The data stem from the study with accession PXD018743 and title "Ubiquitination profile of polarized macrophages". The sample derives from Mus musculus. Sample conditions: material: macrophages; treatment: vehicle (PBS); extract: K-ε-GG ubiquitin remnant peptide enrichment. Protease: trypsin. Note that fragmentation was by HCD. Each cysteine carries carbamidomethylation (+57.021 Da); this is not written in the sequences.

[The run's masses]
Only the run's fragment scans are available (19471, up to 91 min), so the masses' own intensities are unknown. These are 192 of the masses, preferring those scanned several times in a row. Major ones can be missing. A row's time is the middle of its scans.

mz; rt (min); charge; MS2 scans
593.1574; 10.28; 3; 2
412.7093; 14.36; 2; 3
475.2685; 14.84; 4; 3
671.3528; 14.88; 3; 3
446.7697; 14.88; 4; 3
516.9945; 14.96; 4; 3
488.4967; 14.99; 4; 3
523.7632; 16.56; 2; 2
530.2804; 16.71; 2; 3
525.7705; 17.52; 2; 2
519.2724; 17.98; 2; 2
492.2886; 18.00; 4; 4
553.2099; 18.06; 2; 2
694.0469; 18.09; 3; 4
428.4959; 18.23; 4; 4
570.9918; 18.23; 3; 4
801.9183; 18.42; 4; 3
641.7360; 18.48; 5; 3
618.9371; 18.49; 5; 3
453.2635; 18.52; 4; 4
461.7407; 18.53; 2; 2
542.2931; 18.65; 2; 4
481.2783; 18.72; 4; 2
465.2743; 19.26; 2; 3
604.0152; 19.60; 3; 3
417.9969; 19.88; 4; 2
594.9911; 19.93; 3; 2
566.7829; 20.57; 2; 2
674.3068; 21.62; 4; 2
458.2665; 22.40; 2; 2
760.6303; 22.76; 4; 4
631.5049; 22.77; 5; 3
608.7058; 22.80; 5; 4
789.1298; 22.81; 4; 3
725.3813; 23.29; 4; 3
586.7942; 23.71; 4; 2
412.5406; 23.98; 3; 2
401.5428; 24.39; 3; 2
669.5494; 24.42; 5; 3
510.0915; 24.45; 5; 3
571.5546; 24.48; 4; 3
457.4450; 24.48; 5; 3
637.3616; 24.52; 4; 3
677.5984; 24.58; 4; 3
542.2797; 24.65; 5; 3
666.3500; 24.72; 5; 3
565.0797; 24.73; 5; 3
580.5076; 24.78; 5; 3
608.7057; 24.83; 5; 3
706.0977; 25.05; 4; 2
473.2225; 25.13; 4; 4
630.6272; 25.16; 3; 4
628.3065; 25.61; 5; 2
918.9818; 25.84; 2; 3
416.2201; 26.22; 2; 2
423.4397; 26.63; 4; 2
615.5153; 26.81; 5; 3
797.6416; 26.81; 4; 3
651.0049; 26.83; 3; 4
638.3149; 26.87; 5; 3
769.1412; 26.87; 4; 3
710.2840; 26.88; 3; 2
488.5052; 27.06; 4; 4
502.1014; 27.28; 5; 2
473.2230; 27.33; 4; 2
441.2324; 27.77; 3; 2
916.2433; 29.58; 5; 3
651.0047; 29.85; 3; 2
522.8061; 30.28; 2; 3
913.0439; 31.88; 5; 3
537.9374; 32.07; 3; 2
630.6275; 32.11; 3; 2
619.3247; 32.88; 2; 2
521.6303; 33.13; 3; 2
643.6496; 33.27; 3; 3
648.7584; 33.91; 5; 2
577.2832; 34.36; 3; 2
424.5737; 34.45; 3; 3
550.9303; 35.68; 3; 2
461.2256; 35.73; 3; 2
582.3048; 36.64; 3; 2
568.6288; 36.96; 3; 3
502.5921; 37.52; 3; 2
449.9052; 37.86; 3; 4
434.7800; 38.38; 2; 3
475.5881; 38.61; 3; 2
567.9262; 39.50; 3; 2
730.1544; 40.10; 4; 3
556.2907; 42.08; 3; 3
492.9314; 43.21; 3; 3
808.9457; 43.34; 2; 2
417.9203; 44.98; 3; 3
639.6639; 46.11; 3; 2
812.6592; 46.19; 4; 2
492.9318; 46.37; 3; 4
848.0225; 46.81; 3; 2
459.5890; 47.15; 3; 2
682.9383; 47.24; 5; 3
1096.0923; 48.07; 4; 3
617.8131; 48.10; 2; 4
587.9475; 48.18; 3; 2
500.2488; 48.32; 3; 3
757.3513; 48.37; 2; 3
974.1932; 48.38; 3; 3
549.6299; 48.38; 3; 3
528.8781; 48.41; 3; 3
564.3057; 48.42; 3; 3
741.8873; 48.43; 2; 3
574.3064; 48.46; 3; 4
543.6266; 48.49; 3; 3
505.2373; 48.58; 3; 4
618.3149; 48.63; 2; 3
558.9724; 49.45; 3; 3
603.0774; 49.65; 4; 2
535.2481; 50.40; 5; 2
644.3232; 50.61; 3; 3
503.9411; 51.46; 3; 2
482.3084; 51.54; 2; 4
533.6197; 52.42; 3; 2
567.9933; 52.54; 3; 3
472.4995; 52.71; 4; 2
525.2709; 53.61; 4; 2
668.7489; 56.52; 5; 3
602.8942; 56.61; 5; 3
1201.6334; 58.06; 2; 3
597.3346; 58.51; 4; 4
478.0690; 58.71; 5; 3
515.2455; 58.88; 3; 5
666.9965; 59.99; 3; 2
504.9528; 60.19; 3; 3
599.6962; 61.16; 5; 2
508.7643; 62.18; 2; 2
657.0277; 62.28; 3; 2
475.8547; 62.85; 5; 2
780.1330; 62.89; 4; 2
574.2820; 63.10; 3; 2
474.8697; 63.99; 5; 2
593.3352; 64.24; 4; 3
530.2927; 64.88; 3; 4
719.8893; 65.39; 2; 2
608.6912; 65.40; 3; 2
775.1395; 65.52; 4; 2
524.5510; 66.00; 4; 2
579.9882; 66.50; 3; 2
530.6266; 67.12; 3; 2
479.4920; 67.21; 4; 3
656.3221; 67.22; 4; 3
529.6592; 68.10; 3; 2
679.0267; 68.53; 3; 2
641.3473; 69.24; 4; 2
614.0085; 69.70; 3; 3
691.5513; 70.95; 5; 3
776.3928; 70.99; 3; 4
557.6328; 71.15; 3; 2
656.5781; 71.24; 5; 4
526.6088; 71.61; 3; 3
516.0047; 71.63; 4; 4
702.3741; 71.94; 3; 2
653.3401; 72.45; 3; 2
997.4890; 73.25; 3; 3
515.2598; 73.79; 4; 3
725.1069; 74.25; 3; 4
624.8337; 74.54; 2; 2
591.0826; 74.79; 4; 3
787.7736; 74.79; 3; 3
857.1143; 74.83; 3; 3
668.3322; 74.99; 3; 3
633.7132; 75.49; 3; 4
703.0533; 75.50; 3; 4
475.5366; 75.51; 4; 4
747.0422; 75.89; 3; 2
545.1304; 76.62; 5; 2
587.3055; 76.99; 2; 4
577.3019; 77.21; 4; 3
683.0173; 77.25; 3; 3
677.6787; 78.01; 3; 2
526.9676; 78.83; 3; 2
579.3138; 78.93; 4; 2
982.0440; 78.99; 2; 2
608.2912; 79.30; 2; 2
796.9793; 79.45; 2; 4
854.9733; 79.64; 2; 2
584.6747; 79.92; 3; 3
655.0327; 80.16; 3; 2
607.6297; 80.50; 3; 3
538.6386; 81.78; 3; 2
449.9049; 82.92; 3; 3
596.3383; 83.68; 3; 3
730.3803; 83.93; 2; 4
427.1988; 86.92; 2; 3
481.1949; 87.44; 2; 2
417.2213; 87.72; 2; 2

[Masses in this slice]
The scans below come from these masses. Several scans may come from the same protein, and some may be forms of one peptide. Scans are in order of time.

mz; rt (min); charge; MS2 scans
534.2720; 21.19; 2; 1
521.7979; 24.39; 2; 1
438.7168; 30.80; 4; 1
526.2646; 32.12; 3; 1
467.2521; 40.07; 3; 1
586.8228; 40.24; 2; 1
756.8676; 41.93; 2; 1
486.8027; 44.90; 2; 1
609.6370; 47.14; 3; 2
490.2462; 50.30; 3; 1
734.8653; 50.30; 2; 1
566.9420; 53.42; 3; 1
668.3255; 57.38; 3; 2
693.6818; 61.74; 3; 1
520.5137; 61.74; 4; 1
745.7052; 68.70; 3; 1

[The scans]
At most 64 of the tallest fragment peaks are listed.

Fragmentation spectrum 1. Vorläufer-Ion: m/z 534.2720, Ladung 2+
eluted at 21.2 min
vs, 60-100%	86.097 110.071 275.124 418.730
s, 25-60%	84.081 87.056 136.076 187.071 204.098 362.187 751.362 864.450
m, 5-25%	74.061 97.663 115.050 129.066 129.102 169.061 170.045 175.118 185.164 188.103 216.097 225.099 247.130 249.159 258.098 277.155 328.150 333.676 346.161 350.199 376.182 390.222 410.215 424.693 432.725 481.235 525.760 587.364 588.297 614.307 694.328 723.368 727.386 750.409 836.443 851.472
Peptide call: HHAK[GG]YLNA (99%)
Protein: S-formylglutathione hydrolase (Esd, Q9R0P3)
Peak labels:
mz,ion
86.097,immonium L/I
110.071,immonium H
275.124,b2
136.076,immonium Y
204.098,y2
187.071,y2-NH3
864.450,b6
87.056,immonium N
751.362,b5
588.297,b4
432.725,b6++
328.150,b3-H2O
249.159,int YL-CO
346.161,b3
277.155,int YL
614.307,int HAK[GG]Y
481.235,b7-NH3++
525.760,precursor-NH3++
247.130,a2
376.182,b5++
723.368,a5

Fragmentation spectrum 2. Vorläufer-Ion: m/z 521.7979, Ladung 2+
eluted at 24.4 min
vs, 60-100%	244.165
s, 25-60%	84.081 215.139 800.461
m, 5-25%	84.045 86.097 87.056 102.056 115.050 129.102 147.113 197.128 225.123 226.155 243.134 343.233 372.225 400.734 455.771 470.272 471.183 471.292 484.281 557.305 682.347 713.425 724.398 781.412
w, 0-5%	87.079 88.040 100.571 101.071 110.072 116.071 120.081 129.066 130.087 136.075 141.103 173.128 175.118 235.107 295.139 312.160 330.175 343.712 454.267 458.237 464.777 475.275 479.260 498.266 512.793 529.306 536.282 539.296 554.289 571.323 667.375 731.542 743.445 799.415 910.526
Peptide call: ELSK[GG]QVPK (99%)
Protein: Cyclin-dependent kinases regulatory subunit 2 (Cks2, P56390)
Peak labels:
mz,ion
244.165,y2
215.139,a2
84.081,immonium K-NH3
800.461,y6
86.097,immonium L/I
147.113,y1
129.102,y1-H2O
197.128,int VP
226.155,y2-H2O
557.305,int SK[GG]QV
343.233,y3
471.292,y4
400.734,y6++
470.272,int K[GG]QV
84.045,immonium E-H2O
713.425,y5
243.134,b2
102.056,a1
781.412,b6-H2O
682.347,b5-H2O
225.123,b2-H2O
512.793,precursor-H2O++
458.237,int SK[GG]Q
454.267,y4-NH3
130.087,y1-NH3
554.289,b4-H2O
571.323,int LSK[GG]Q
330.175,int SK[GG]
101.071,immonium Q

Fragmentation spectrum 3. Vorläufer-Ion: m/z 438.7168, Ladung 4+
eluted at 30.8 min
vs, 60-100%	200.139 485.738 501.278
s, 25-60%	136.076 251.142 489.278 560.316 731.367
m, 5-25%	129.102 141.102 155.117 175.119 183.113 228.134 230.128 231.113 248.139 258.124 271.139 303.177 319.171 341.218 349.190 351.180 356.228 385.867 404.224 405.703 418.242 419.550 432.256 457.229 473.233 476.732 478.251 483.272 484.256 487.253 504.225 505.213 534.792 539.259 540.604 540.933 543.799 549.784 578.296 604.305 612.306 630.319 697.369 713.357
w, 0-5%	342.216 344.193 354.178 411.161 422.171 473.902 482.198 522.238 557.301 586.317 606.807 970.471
Peptide call: QFYTK[GG]GSEHAGIGSR (99%)
Protein: Dicarboxylate carrier UCP2 (Ucp2, P70406)
Peak labels:
mz,ion
485.738,y10++
136.076,immonium Y
489.278,y5
560.316,y6
228.134,int GIG
349.190,y7++
319.171,y3
175.119,y1
697.369,y7
476.732,y10-H2O++
258.124,b2-H2O
248.139,a2
457.229,y9++
432.256,y4
422.171,b3-NH3
970.471,y10
522.238,b4-H2O
411.161,int GSEH
606.807,y11++

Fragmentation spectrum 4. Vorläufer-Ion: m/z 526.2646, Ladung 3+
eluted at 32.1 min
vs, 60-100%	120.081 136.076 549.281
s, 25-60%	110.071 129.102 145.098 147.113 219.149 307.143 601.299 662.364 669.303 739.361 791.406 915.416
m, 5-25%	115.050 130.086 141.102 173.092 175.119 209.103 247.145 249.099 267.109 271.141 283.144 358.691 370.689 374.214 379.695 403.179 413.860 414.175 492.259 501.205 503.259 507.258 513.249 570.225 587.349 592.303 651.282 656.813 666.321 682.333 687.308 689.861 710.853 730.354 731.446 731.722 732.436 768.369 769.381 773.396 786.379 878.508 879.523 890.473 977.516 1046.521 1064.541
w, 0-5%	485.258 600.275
Peptide call: VFEHSSVELK[GG]CK (99%)
Protein: S-formylglutathione hydrolase (Esd, Q9R0P3)
Peak labels:
mz,ion
120.081,immonium F
549.281,y3
307.143,y2
662.364,y4
219.149,a2
791.406,y5
110.071,immonium H
129.102,y1-H2O
739.361,y11++
147.113,y1
915.416,b8
601.299,y9++
669.303,b6-H2O
687.308,b6
768.369,b7-H2O
1064.541,y8
786.379,b7
730.354,y11-H2O++
773.396,y5-H2O
247.145,b2
249.099,int EH-H2O
267.109,int EH
414.175,int FEH
130.086,y1-NH3
977.516,y7
1046.521,y8-H2O
513.249,b4
403.179,int SSVE
592.303,y9-H2O++
501.205,int FEHS
656.813,y10-H2O++
890.473,y6
600.275,b5

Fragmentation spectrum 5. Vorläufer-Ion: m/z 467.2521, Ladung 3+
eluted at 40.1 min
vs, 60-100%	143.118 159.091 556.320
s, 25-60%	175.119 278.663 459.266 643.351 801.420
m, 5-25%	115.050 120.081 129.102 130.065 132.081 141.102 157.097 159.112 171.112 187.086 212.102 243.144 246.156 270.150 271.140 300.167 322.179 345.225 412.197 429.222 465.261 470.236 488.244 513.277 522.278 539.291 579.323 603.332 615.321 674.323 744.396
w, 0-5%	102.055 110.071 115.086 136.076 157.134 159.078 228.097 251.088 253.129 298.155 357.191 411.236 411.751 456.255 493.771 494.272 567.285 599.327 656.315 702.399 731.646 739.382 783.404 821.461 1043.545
Peptide call: GLWK[GG]GTSPNVAR (99%)
Protein: Dicarboxylate carrier UCP2 (Ucp2, P70406)
Peak labels:
mz,ion
143.118,a2
159.091,immonium W
556.320,y5
801.420,y8
278.663,y5++
459.266,y4
175.119,y1
643.351,y6
246.156,y2
345.225,y3
171.112,b2
322.179,y6++
522.278,y9++
615.321,y10++
270.150,y5-NH3++
300.167,b4++
429.222,int WK[GG]
744.396,y7
539.291,y5-NH3
488.244,int K[GG]GTS
212.102,int PN
513.277,y9-H2O++
159.078,int GT
783.404,y8-H2O
1043.545,y9
599.327,b4
357.191,b3
739.382,b6-H2O

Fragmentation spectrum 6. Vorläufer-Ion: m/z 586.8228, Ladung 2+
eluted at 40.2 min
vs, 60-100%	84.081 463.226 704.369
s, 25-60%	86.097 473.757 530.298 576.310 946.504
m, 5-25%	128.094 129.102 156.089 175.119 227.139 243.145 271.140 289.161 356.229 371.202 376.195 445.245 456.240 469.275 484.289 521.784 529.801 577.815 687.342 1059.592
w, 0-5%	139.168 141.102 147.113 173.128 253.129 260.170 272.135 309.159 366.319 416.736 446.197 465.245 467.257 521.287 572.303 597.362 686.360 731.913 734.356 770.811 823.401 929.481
Peptide call: [Acetyl]-ALK[GG]QISSNR (99%)
Protein: S-formylglutathione hydrolase (Esd, Q9R0P3)
Peak labels:
mz,ion
704.369,y6
463.226,y4
86.097,immonium L/I
576.310,y5
473.757,y7++
530.298,y8++
946.504,y7
376.195,y3
484.289,int LK[GG]Q
356.229,int LK[GG]
687.342,y6-NH3
371.202,int K[GG]Q
175.119,y1
521.784,y8-NH3++
577.815,precursor-H2O++
469.275,b3
289.161,y2
227.139,b2
1059.592,y8
446.197,y4-NH3
686.360,y6-H2O
465.245,y7-NH3++
929.481,y7-NH3
272.135,y2-NH3

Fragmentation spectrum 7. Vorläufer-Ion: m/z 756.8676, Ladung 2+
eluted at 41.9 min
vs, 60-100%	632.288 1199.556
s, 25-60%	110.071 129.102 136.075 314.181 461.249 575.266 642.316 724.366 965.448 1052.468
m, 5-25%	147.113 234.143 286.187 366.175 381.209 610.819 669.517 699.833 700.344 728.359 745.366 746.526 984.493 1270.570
Peptide call: K[GG]AFSGYLGPDESK (99%)
Protein: S-formylglutathione hydrolase (Esd, Q9R0P3)
Peak labels:
mz,ion
1199.556,y11
632.288,y6
461.249,b3
136.075,immonium Y
129.102,y1-H2O
965.448,y9
575.266,y5
314.181,b2
1270.570,y12
286.187,a2
147.113,y1
745.366,y7
234.143,y2

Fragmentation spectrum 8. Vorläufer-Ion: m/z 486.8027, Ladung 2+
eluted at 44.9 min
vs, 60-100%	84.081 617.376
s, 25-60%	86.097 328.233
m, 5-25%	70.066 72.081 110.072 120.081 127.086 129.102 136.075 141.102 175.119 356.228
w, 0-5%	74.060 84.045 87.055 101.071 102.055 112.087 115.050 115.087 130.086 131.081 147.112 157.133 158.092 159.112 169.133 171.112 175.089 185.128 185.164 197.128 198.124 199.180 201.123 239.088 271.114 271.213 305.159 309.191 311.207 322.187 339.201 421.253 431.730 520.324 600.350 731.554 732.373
Peptide call: K[GG]IPVVFR (99%)
Protein: S-formylglutathione hydrolase (Esd, Q9R0P3)
Peak labels:
mz,ion
617.376,y5
86.097,immonium L/I
328.233,a2
70.066,immonium P
120.081,immonium F
72.081,immonium V
356.228,b2
175.119,y1
197.128,int PV
309.191,y5++
169.133,int PV-CO
600.350,y5-NH3
421.253,y3
520.324,y4
322.187,y2
339.201,b2-NH3
305.159,y2-NH3
112.087,immonium R-NH3
158.092,y1-NH3

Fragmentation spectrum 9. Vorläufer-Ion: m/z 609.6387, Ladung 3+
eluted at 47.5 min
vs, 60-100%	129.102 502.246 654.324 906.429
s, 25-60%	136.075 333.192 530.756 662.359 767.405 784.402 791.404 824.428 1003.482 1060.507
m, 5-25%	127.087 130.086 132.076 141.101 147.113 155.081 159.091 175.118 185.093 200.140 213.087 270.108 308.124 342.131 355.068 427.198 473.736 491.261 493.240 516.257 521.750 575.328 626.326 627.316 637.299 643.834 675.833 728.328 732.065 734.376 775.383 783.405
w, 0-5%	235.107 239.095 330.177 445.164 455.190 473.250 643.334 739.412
Peptide call: KAFSGYLGPDESK[GG]WK (99%)
Protein: S-formylglutathione hydrolase (Esd, Q9R0P3)
Peak labels:
mz,ion
654.324,b6
502.246,y7++
129.102,y1-H2O
906.429,y6
1060.507,y8
136.075,immonium Y
1003.482,y7
662.359,y4
791.404,y5
824.428,b8
530.756,y8++
333.192,y2
767.405,b7
575.328,y3
491.261,b5
270.108,int GPD
213.087,int PD
147.113,y1
155.081,int GP
626.326,a6
127.087,int GP-CO
342.131,int PDE
637.299,b6-NH3
130.086,y1-NH3
159.091,immonium W
308.124,int SGY
185.093,int PD-CO
493.240,y7-H2O++
521.750,y8-H2O++
200.140,b2
516.257,int SK[GG]W
455.190,int FSGY
473.250,b5-H2O
739.412,a7
330.177,b3-NH3
235.107,int FS

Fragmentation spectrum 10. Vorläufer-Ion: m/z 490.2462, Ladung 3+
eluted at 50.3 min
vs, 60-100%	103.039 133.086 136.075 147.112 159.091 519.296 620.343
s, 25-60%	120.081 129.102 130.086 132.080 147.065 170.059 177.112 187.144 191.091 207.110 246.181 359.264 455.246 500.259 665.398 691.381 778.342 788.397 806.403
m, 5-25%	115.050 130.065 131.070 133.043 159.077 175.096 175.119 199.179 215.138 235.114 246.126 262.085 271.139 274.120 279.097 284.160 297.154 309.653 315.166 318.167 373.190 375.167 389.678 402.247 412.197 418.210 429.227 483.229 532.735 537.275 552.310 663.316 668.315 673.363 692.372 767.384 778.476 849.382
Peptide call: WK[GG]AYDATCLVK (99%)
Protein: S-formylglutathione hydrolase (Esd, Q9R0P3)
Peak labels:
mz,ion
620.343,y5
136.075,immonium Y
519.296,y4
159.091,immonium W
147.112,y1
129.102,y1-H2O
691.381,y6
246.181,y2
130.086,y1-NH3
806.403,y7
500.259,b3
778.342,b5
788.397,y7-H2O
359.264,y3
375.167,int TCL
429.227,b2
246.126,int CL-CO
274.120,int CL
262.085,int TC
133.043,immonium C(cam)
412.197,b2-NH3
663.316,b4
373.190,int CLV
279.097,int YD
389.678,b5++
849.382,b6
673.363,y6-H2O
483.229,b3-NH3

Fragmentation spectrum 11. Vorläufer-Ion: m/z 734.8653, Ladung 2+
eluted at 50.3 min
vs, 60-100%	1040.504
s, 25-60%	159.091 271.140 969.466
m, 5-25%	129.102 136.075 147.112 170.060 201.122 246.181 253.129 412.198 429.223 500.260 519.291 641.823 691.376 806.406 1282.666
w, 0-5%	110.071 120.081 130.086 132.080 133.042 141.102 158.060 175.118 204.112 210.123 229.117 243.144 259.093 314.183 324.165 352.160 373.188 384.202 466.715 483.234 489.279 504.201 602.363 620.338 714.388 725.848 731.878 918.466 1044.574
The same neutral mass as scan 10, in a different charge state and at about the same time. Recurring here: that scan's b2, b3, y1, y2, y4, y5, y6 and y7.
Peptide call: WK[GG]AYDATCLVK (99%)
Protein: S-formylglutathione hydrolase (Esd, Q9R0P3)
Peak labels:
mz,ion
1040.504,y9
159.091,immonium W
969.466,y8
429.223,b2
412.198,b2-NH3
691.376,y6
806.406,y7
147.112,y1
129.102,y1-H2O
500.260,b3
519.291,y4
641.823,y10++
246.181,y2
136.075,immonium Y
620.338,y5
130.086,y1-NH3
133.042,immonium C(cam)
483.234,b3-NH3
373.188,int CLV
466.715,b7-H2O++
314.183,int K[GG]A

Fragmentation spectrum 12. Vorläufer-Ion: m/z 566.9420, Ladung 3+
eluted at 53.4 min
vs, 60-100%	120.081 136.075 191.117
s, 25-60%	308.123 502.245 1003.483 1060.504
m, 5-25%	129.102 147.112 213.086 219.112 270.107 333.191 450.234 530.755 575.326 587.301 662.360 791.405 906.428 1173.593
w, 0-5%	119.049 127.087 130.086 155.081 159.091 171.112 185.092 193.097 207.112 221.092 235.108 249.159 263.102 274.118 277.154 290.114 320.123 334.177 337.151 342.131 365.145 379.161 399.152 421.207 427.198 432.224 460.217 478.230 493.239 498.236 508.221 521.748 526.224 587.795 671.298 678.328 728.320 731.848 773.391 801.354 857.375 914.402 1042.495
Compared with scan 9, the neutral mass is about 128.09 Da lighter. Recurring here: scan 9's y3, y4, y5, y6, y7, y7++, y8 and y8++. Shifted by that mass: scan 9's b6 to 526.224 (b5 here).
Peptide call: AFSGYLGPDESK[GG]WK (99%)
Protein: S-formylglutathione hydrolase (Esd, Q9R0P3)
Peak labels:
mz,ion
120.081,immonium F
191.117,a2
136.075,immonium Y
1060.504,y8
308.123,int SGY
1003.483,y7
502.245,y7++
219.112,b2
662.360,y4
906.428,y6
530.755,y8++
791.405,y5
333.191,y2
1173.593,y9
575.326,y3
587.301,y9++
213.086,int PD
147.112,y1
270.107,int GPD
129.102,y1-H2O
193.097,int GY-CO
249.159,int YL-CO
1042.495,y8-H2O
221.092,int GY
493.239,y7-H2O++
235.108,int FS
678.328,b7-H2O
207.112,int FS-CO
127.087,int GP-CO
773.391,y5-H2O
130.086,y1-NH3
498.236,a5
857.375,int PDESK[GG]W
508.221,b5-H2O
421.207,int SGYL
526.224,b5
342.131,int PDE
731.848,y12-H2O++
155.081,int GP
277.154,int YL
159.091,immonium W
185.092,int PD-CO
521.748,y8-H2O++
671.298,int PDESK[GG]
290.114,int SGY-H2O
399.152,int GPDE
334.177,int GYL
171.112,int LG

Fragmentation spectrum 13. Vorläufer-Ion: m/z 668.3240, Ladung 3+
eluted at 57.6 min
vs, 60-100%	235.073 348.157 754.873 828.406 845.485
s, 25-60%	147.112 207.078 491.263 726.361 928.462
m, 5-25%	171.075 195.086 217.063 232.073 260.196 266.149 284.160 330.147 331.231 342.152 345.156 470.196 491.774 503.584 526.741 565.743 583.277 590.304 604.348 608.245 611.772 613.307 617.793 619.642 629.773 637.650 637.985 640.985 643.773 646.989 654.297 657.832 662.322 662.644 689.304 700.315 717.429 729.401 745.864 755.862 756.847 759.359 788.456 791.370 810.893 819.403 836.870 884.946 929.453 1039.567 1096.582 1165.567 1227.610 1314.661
Peptide call: M[Oxidation]SIFGHSMGGHGALICALK (99%)
Protein: S-formylglutathione hydrolase (Esd, Q9R0P3)
Peak labels:
mz,ion
828.406,y16++
235.073,b2
845.485,y8
754.873,y15++
348.157,b3
147.112,y1
726.361,y14++
491.263,y4
928.462,y18++
207.078,a2
260.196,y2
657.832,y13++
646.989,precursor-CH4SO+++
1096.582,y11
700.315,b14++
819.403,y16-H2O++
884.946,y17++
195.086,int GH
491.774,y9++
643.773,b13++
1314.661,y13
717.429,y6
284.160,b3-CH4SO
604.348,y5
330.147,b3-H2O
745.864,y15-H2O++
345.156,b6++
788.456,y7
331.231,y3
171.075,b2-CH4SO
662.644,precursor-NH3+++
342.152,int FGH
608.245,b12++
590.304,y17+++
836.870,b16++
756.847,b15++
232.073,int CA
662.322,precursor-H2O+++
217.063,b2-H2O
689.304,b6
1039.567,y10

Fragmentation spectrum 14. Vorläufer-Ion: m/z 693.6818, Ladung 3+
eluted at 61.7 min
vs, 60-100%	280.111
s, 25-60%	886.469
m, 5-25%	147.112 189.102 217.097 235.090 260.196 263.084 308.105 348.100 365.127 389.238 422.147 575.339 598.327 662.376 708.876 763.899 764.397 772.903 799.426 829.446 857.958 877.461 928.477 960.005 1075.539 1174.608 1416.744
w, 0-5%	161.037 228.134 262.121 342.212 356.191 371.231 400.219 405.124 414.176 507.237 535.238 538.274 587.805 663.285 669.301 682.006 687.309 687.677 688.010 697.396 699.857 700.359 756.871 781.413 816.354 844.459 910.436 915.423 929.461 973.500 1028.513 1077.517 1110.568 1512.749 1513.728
Peptide call: CFGGLQK[GG]VFEHSSVELK (99%)
Protein: S-formylglutathione hydrolase (Esd, Q9R0P3)
Peak labels:
mz,ion
280.111,a2
886.469,y15++
1075.539,y9
260.196,y2
147.112,y1
799.426,y7
764.397,y12-NH3++
365.127,b3
308.105,b2
1174.608,y10
662.376,y6
928.477,y8
857.958,y14++
829.446,y13++
708.876,y11++
763.899,y12-H2O++
772.903,y12++
877.461,y15-H2O++
575.339,y5
389.238,y3
422.147,b4
1416.744,y11
960.005,y16++
587.805,y10++
688.010,precursor-NH3+++
228.134,int GGL
663.285,b6
700.359,y11-NH3++
538.274,y9++
356.191,int GGLQ
687.677,precursor-H2O+++
371.231,y3-H2O
400.219,y7++
342.212,int K[GG]V
781.413,y7-H2O
414.176,int FEH

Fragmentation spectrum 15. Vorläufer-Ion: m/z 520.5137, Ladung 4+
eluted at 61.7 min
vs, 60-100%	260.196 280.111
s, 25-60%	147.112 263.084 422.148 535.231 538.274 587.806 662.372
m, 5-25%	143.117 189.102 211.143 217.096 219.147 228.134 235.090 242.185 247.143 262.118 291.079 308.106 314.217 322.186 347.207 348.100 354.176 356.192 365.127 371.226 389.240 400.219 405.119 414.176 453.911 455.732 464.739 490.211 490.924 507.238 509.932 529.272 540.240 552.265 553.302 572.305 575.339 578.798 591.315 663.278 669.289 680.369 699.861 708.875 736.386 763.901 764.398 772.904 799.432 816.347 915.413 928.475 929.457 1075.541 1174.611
Same neutral mass as scan 14, in a different charge state and at about the same time. Recurring here: that scan's y7++, y8, y9, y9++, y10, y10++, y11++ and y12++.
Peptide call: CFGGLQK[GG]VFEHSSVELK (99%)
Protein: S-formylglutathione hydrolase (Esd, Q9R0P3)
Peak labels:
mz,ion
280.111,a2
260.196,y2
662.372,y6
538.274,y9++
147.112,y1
422.148,b4
587.806,y10++
535.231,b5
400.219,y7++
708.875,y11++
799.432,y7
507.238,a5
308.106,b2
553.302,y13+++
764.398,y12-NH3++
928.475,y8
365.127,b3
1075.541,y9
575.339,y5
219.147,int VF-CO
455.732,y8-H2O++
572.305,y14+++
389.240,y3
464.739,y8++
242.185,y2-H2O
262.118,int FGG
763.901,y12-H2O++
356.192,int GGLQ
228.134,int GGL
371.226,y3-H2O
529.272,y9-H2O++
772.904,y12++
1174.611,y10
247.143,int VF
591.315,y15+++
414.176,int FEH
578.798,y10-H2O++

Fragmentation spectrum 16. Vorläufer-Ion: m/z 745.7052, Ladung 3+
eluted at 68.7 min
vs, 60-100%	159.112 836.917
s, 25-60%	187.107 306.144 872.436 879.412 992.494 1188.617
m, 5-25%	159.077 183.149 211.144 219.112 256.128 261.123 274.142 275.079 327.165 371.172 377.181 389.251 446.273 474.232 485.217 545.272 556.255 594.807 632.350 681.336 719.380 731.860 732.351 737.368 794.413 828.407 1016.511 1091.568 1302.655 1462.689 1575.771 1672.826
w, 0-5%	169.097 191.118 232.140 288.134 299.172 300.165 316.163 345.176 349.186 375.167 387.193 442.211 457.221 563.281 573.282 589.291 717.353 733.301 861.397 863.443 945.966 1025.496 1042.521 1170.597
Peptide call: SVSAFAPICNPVLCSWGK[GG]K (99%)
Protein: S-formylglutathione hydrolase (Esd, Q9R0P3)
Peak labels:
mz,ion
159.112,a2
836.917,y13++
1188.617,y9
187.107,b2
872.436,y14++
306.144,int SAF
992.494,y7
879.412,y6
1462.689,y11
256.128,b3-H2O
485.217,int PICN
327.165,b4-H2O
183.149,int PI-CO
1302.655,y10
719.380,y5
446.273,y3
371.172,int PIC
1672.826,y13
377.181,int SAFA
274.142,b3
219.112,int AF
474.232,b5-H2O
211.144,int PI
632.350,y4
159.077,int SA
275.079,int CN
1091.568,y8
545.272,b6-H2O
828.407,y13-NH3++
681.336,int PICNPV
594.807,y9++
389.251,y2
1575.771,y12
345.176,b4
191.118,int AF-CO
169.097,b2-H2O
288.134,int SAF-H2O
563.281,b6
945.966,y15++
300.165,int GK[GG]
861.397,y6-H2O
442.211,int APIC
1170.597,y9-H2O
316.163,int FAP

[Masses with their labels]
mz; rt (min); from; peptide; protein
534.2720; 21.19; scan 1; HHAK[GG]YLNA; Esd
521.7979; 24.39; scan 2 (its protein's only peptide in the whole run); ELSK[GG]QVPK; Cks2 (rests on one peptide)
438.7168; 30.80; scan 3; QFYTK[GG]GSEHAGIGSR; Ucp2
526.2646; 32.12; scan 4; VFEHSSVELK[GG]CK; Esd
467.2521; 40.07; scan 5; GLWK[GG]GTSPNVAR; Ucp2
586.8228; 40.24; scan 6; [Acetyl]-ALK[GG]QISSNR; Esd
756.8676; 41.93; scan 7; K[GG]AFSGYLGPDESK; Esd
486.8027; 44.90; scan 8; K[GG]IPVVFR; Esd
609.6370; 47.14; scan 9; KAFSGYLGPDESK[GG]WK; Esd
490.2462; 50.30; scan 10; WK[GG]AYDATCLVK; Esd
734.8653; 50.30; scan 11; WK[GG]AYDATCLVK; Esd
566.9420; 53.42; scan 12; AFSGYLGPDESK[GG]WK; Esd
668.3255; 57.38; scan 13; M[Oxidation]SIFGHSMGGHGALICALK; Esd
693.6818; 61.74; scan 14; CFGGLQK[GG]VFEHSSVELK; Esd
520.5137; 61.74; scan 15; CFGGLQK[GG]VFEHSSVELK; Esd
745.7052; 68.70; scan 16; SVSAFAPICNPVLCSWGK[GG]K; Esd

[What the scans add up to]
- Scans 1, 4, 6, 7, 8, 9, 10, 11, 12, 13, 14, 15 and 16: 11 peptides of S-formylglutathione hydrolase (Esd, Q9R0P3). These scans cover residues 2-29, 143-161, 168-209, 247-253 and 275-282 of its 282 residues.
- Scans 3 and 5: 2 peptides of Dicarboxylate carrier UCP2 (Ucp2, P70406). These scans cover residues 105-119 and 174-185 of its 309 residues.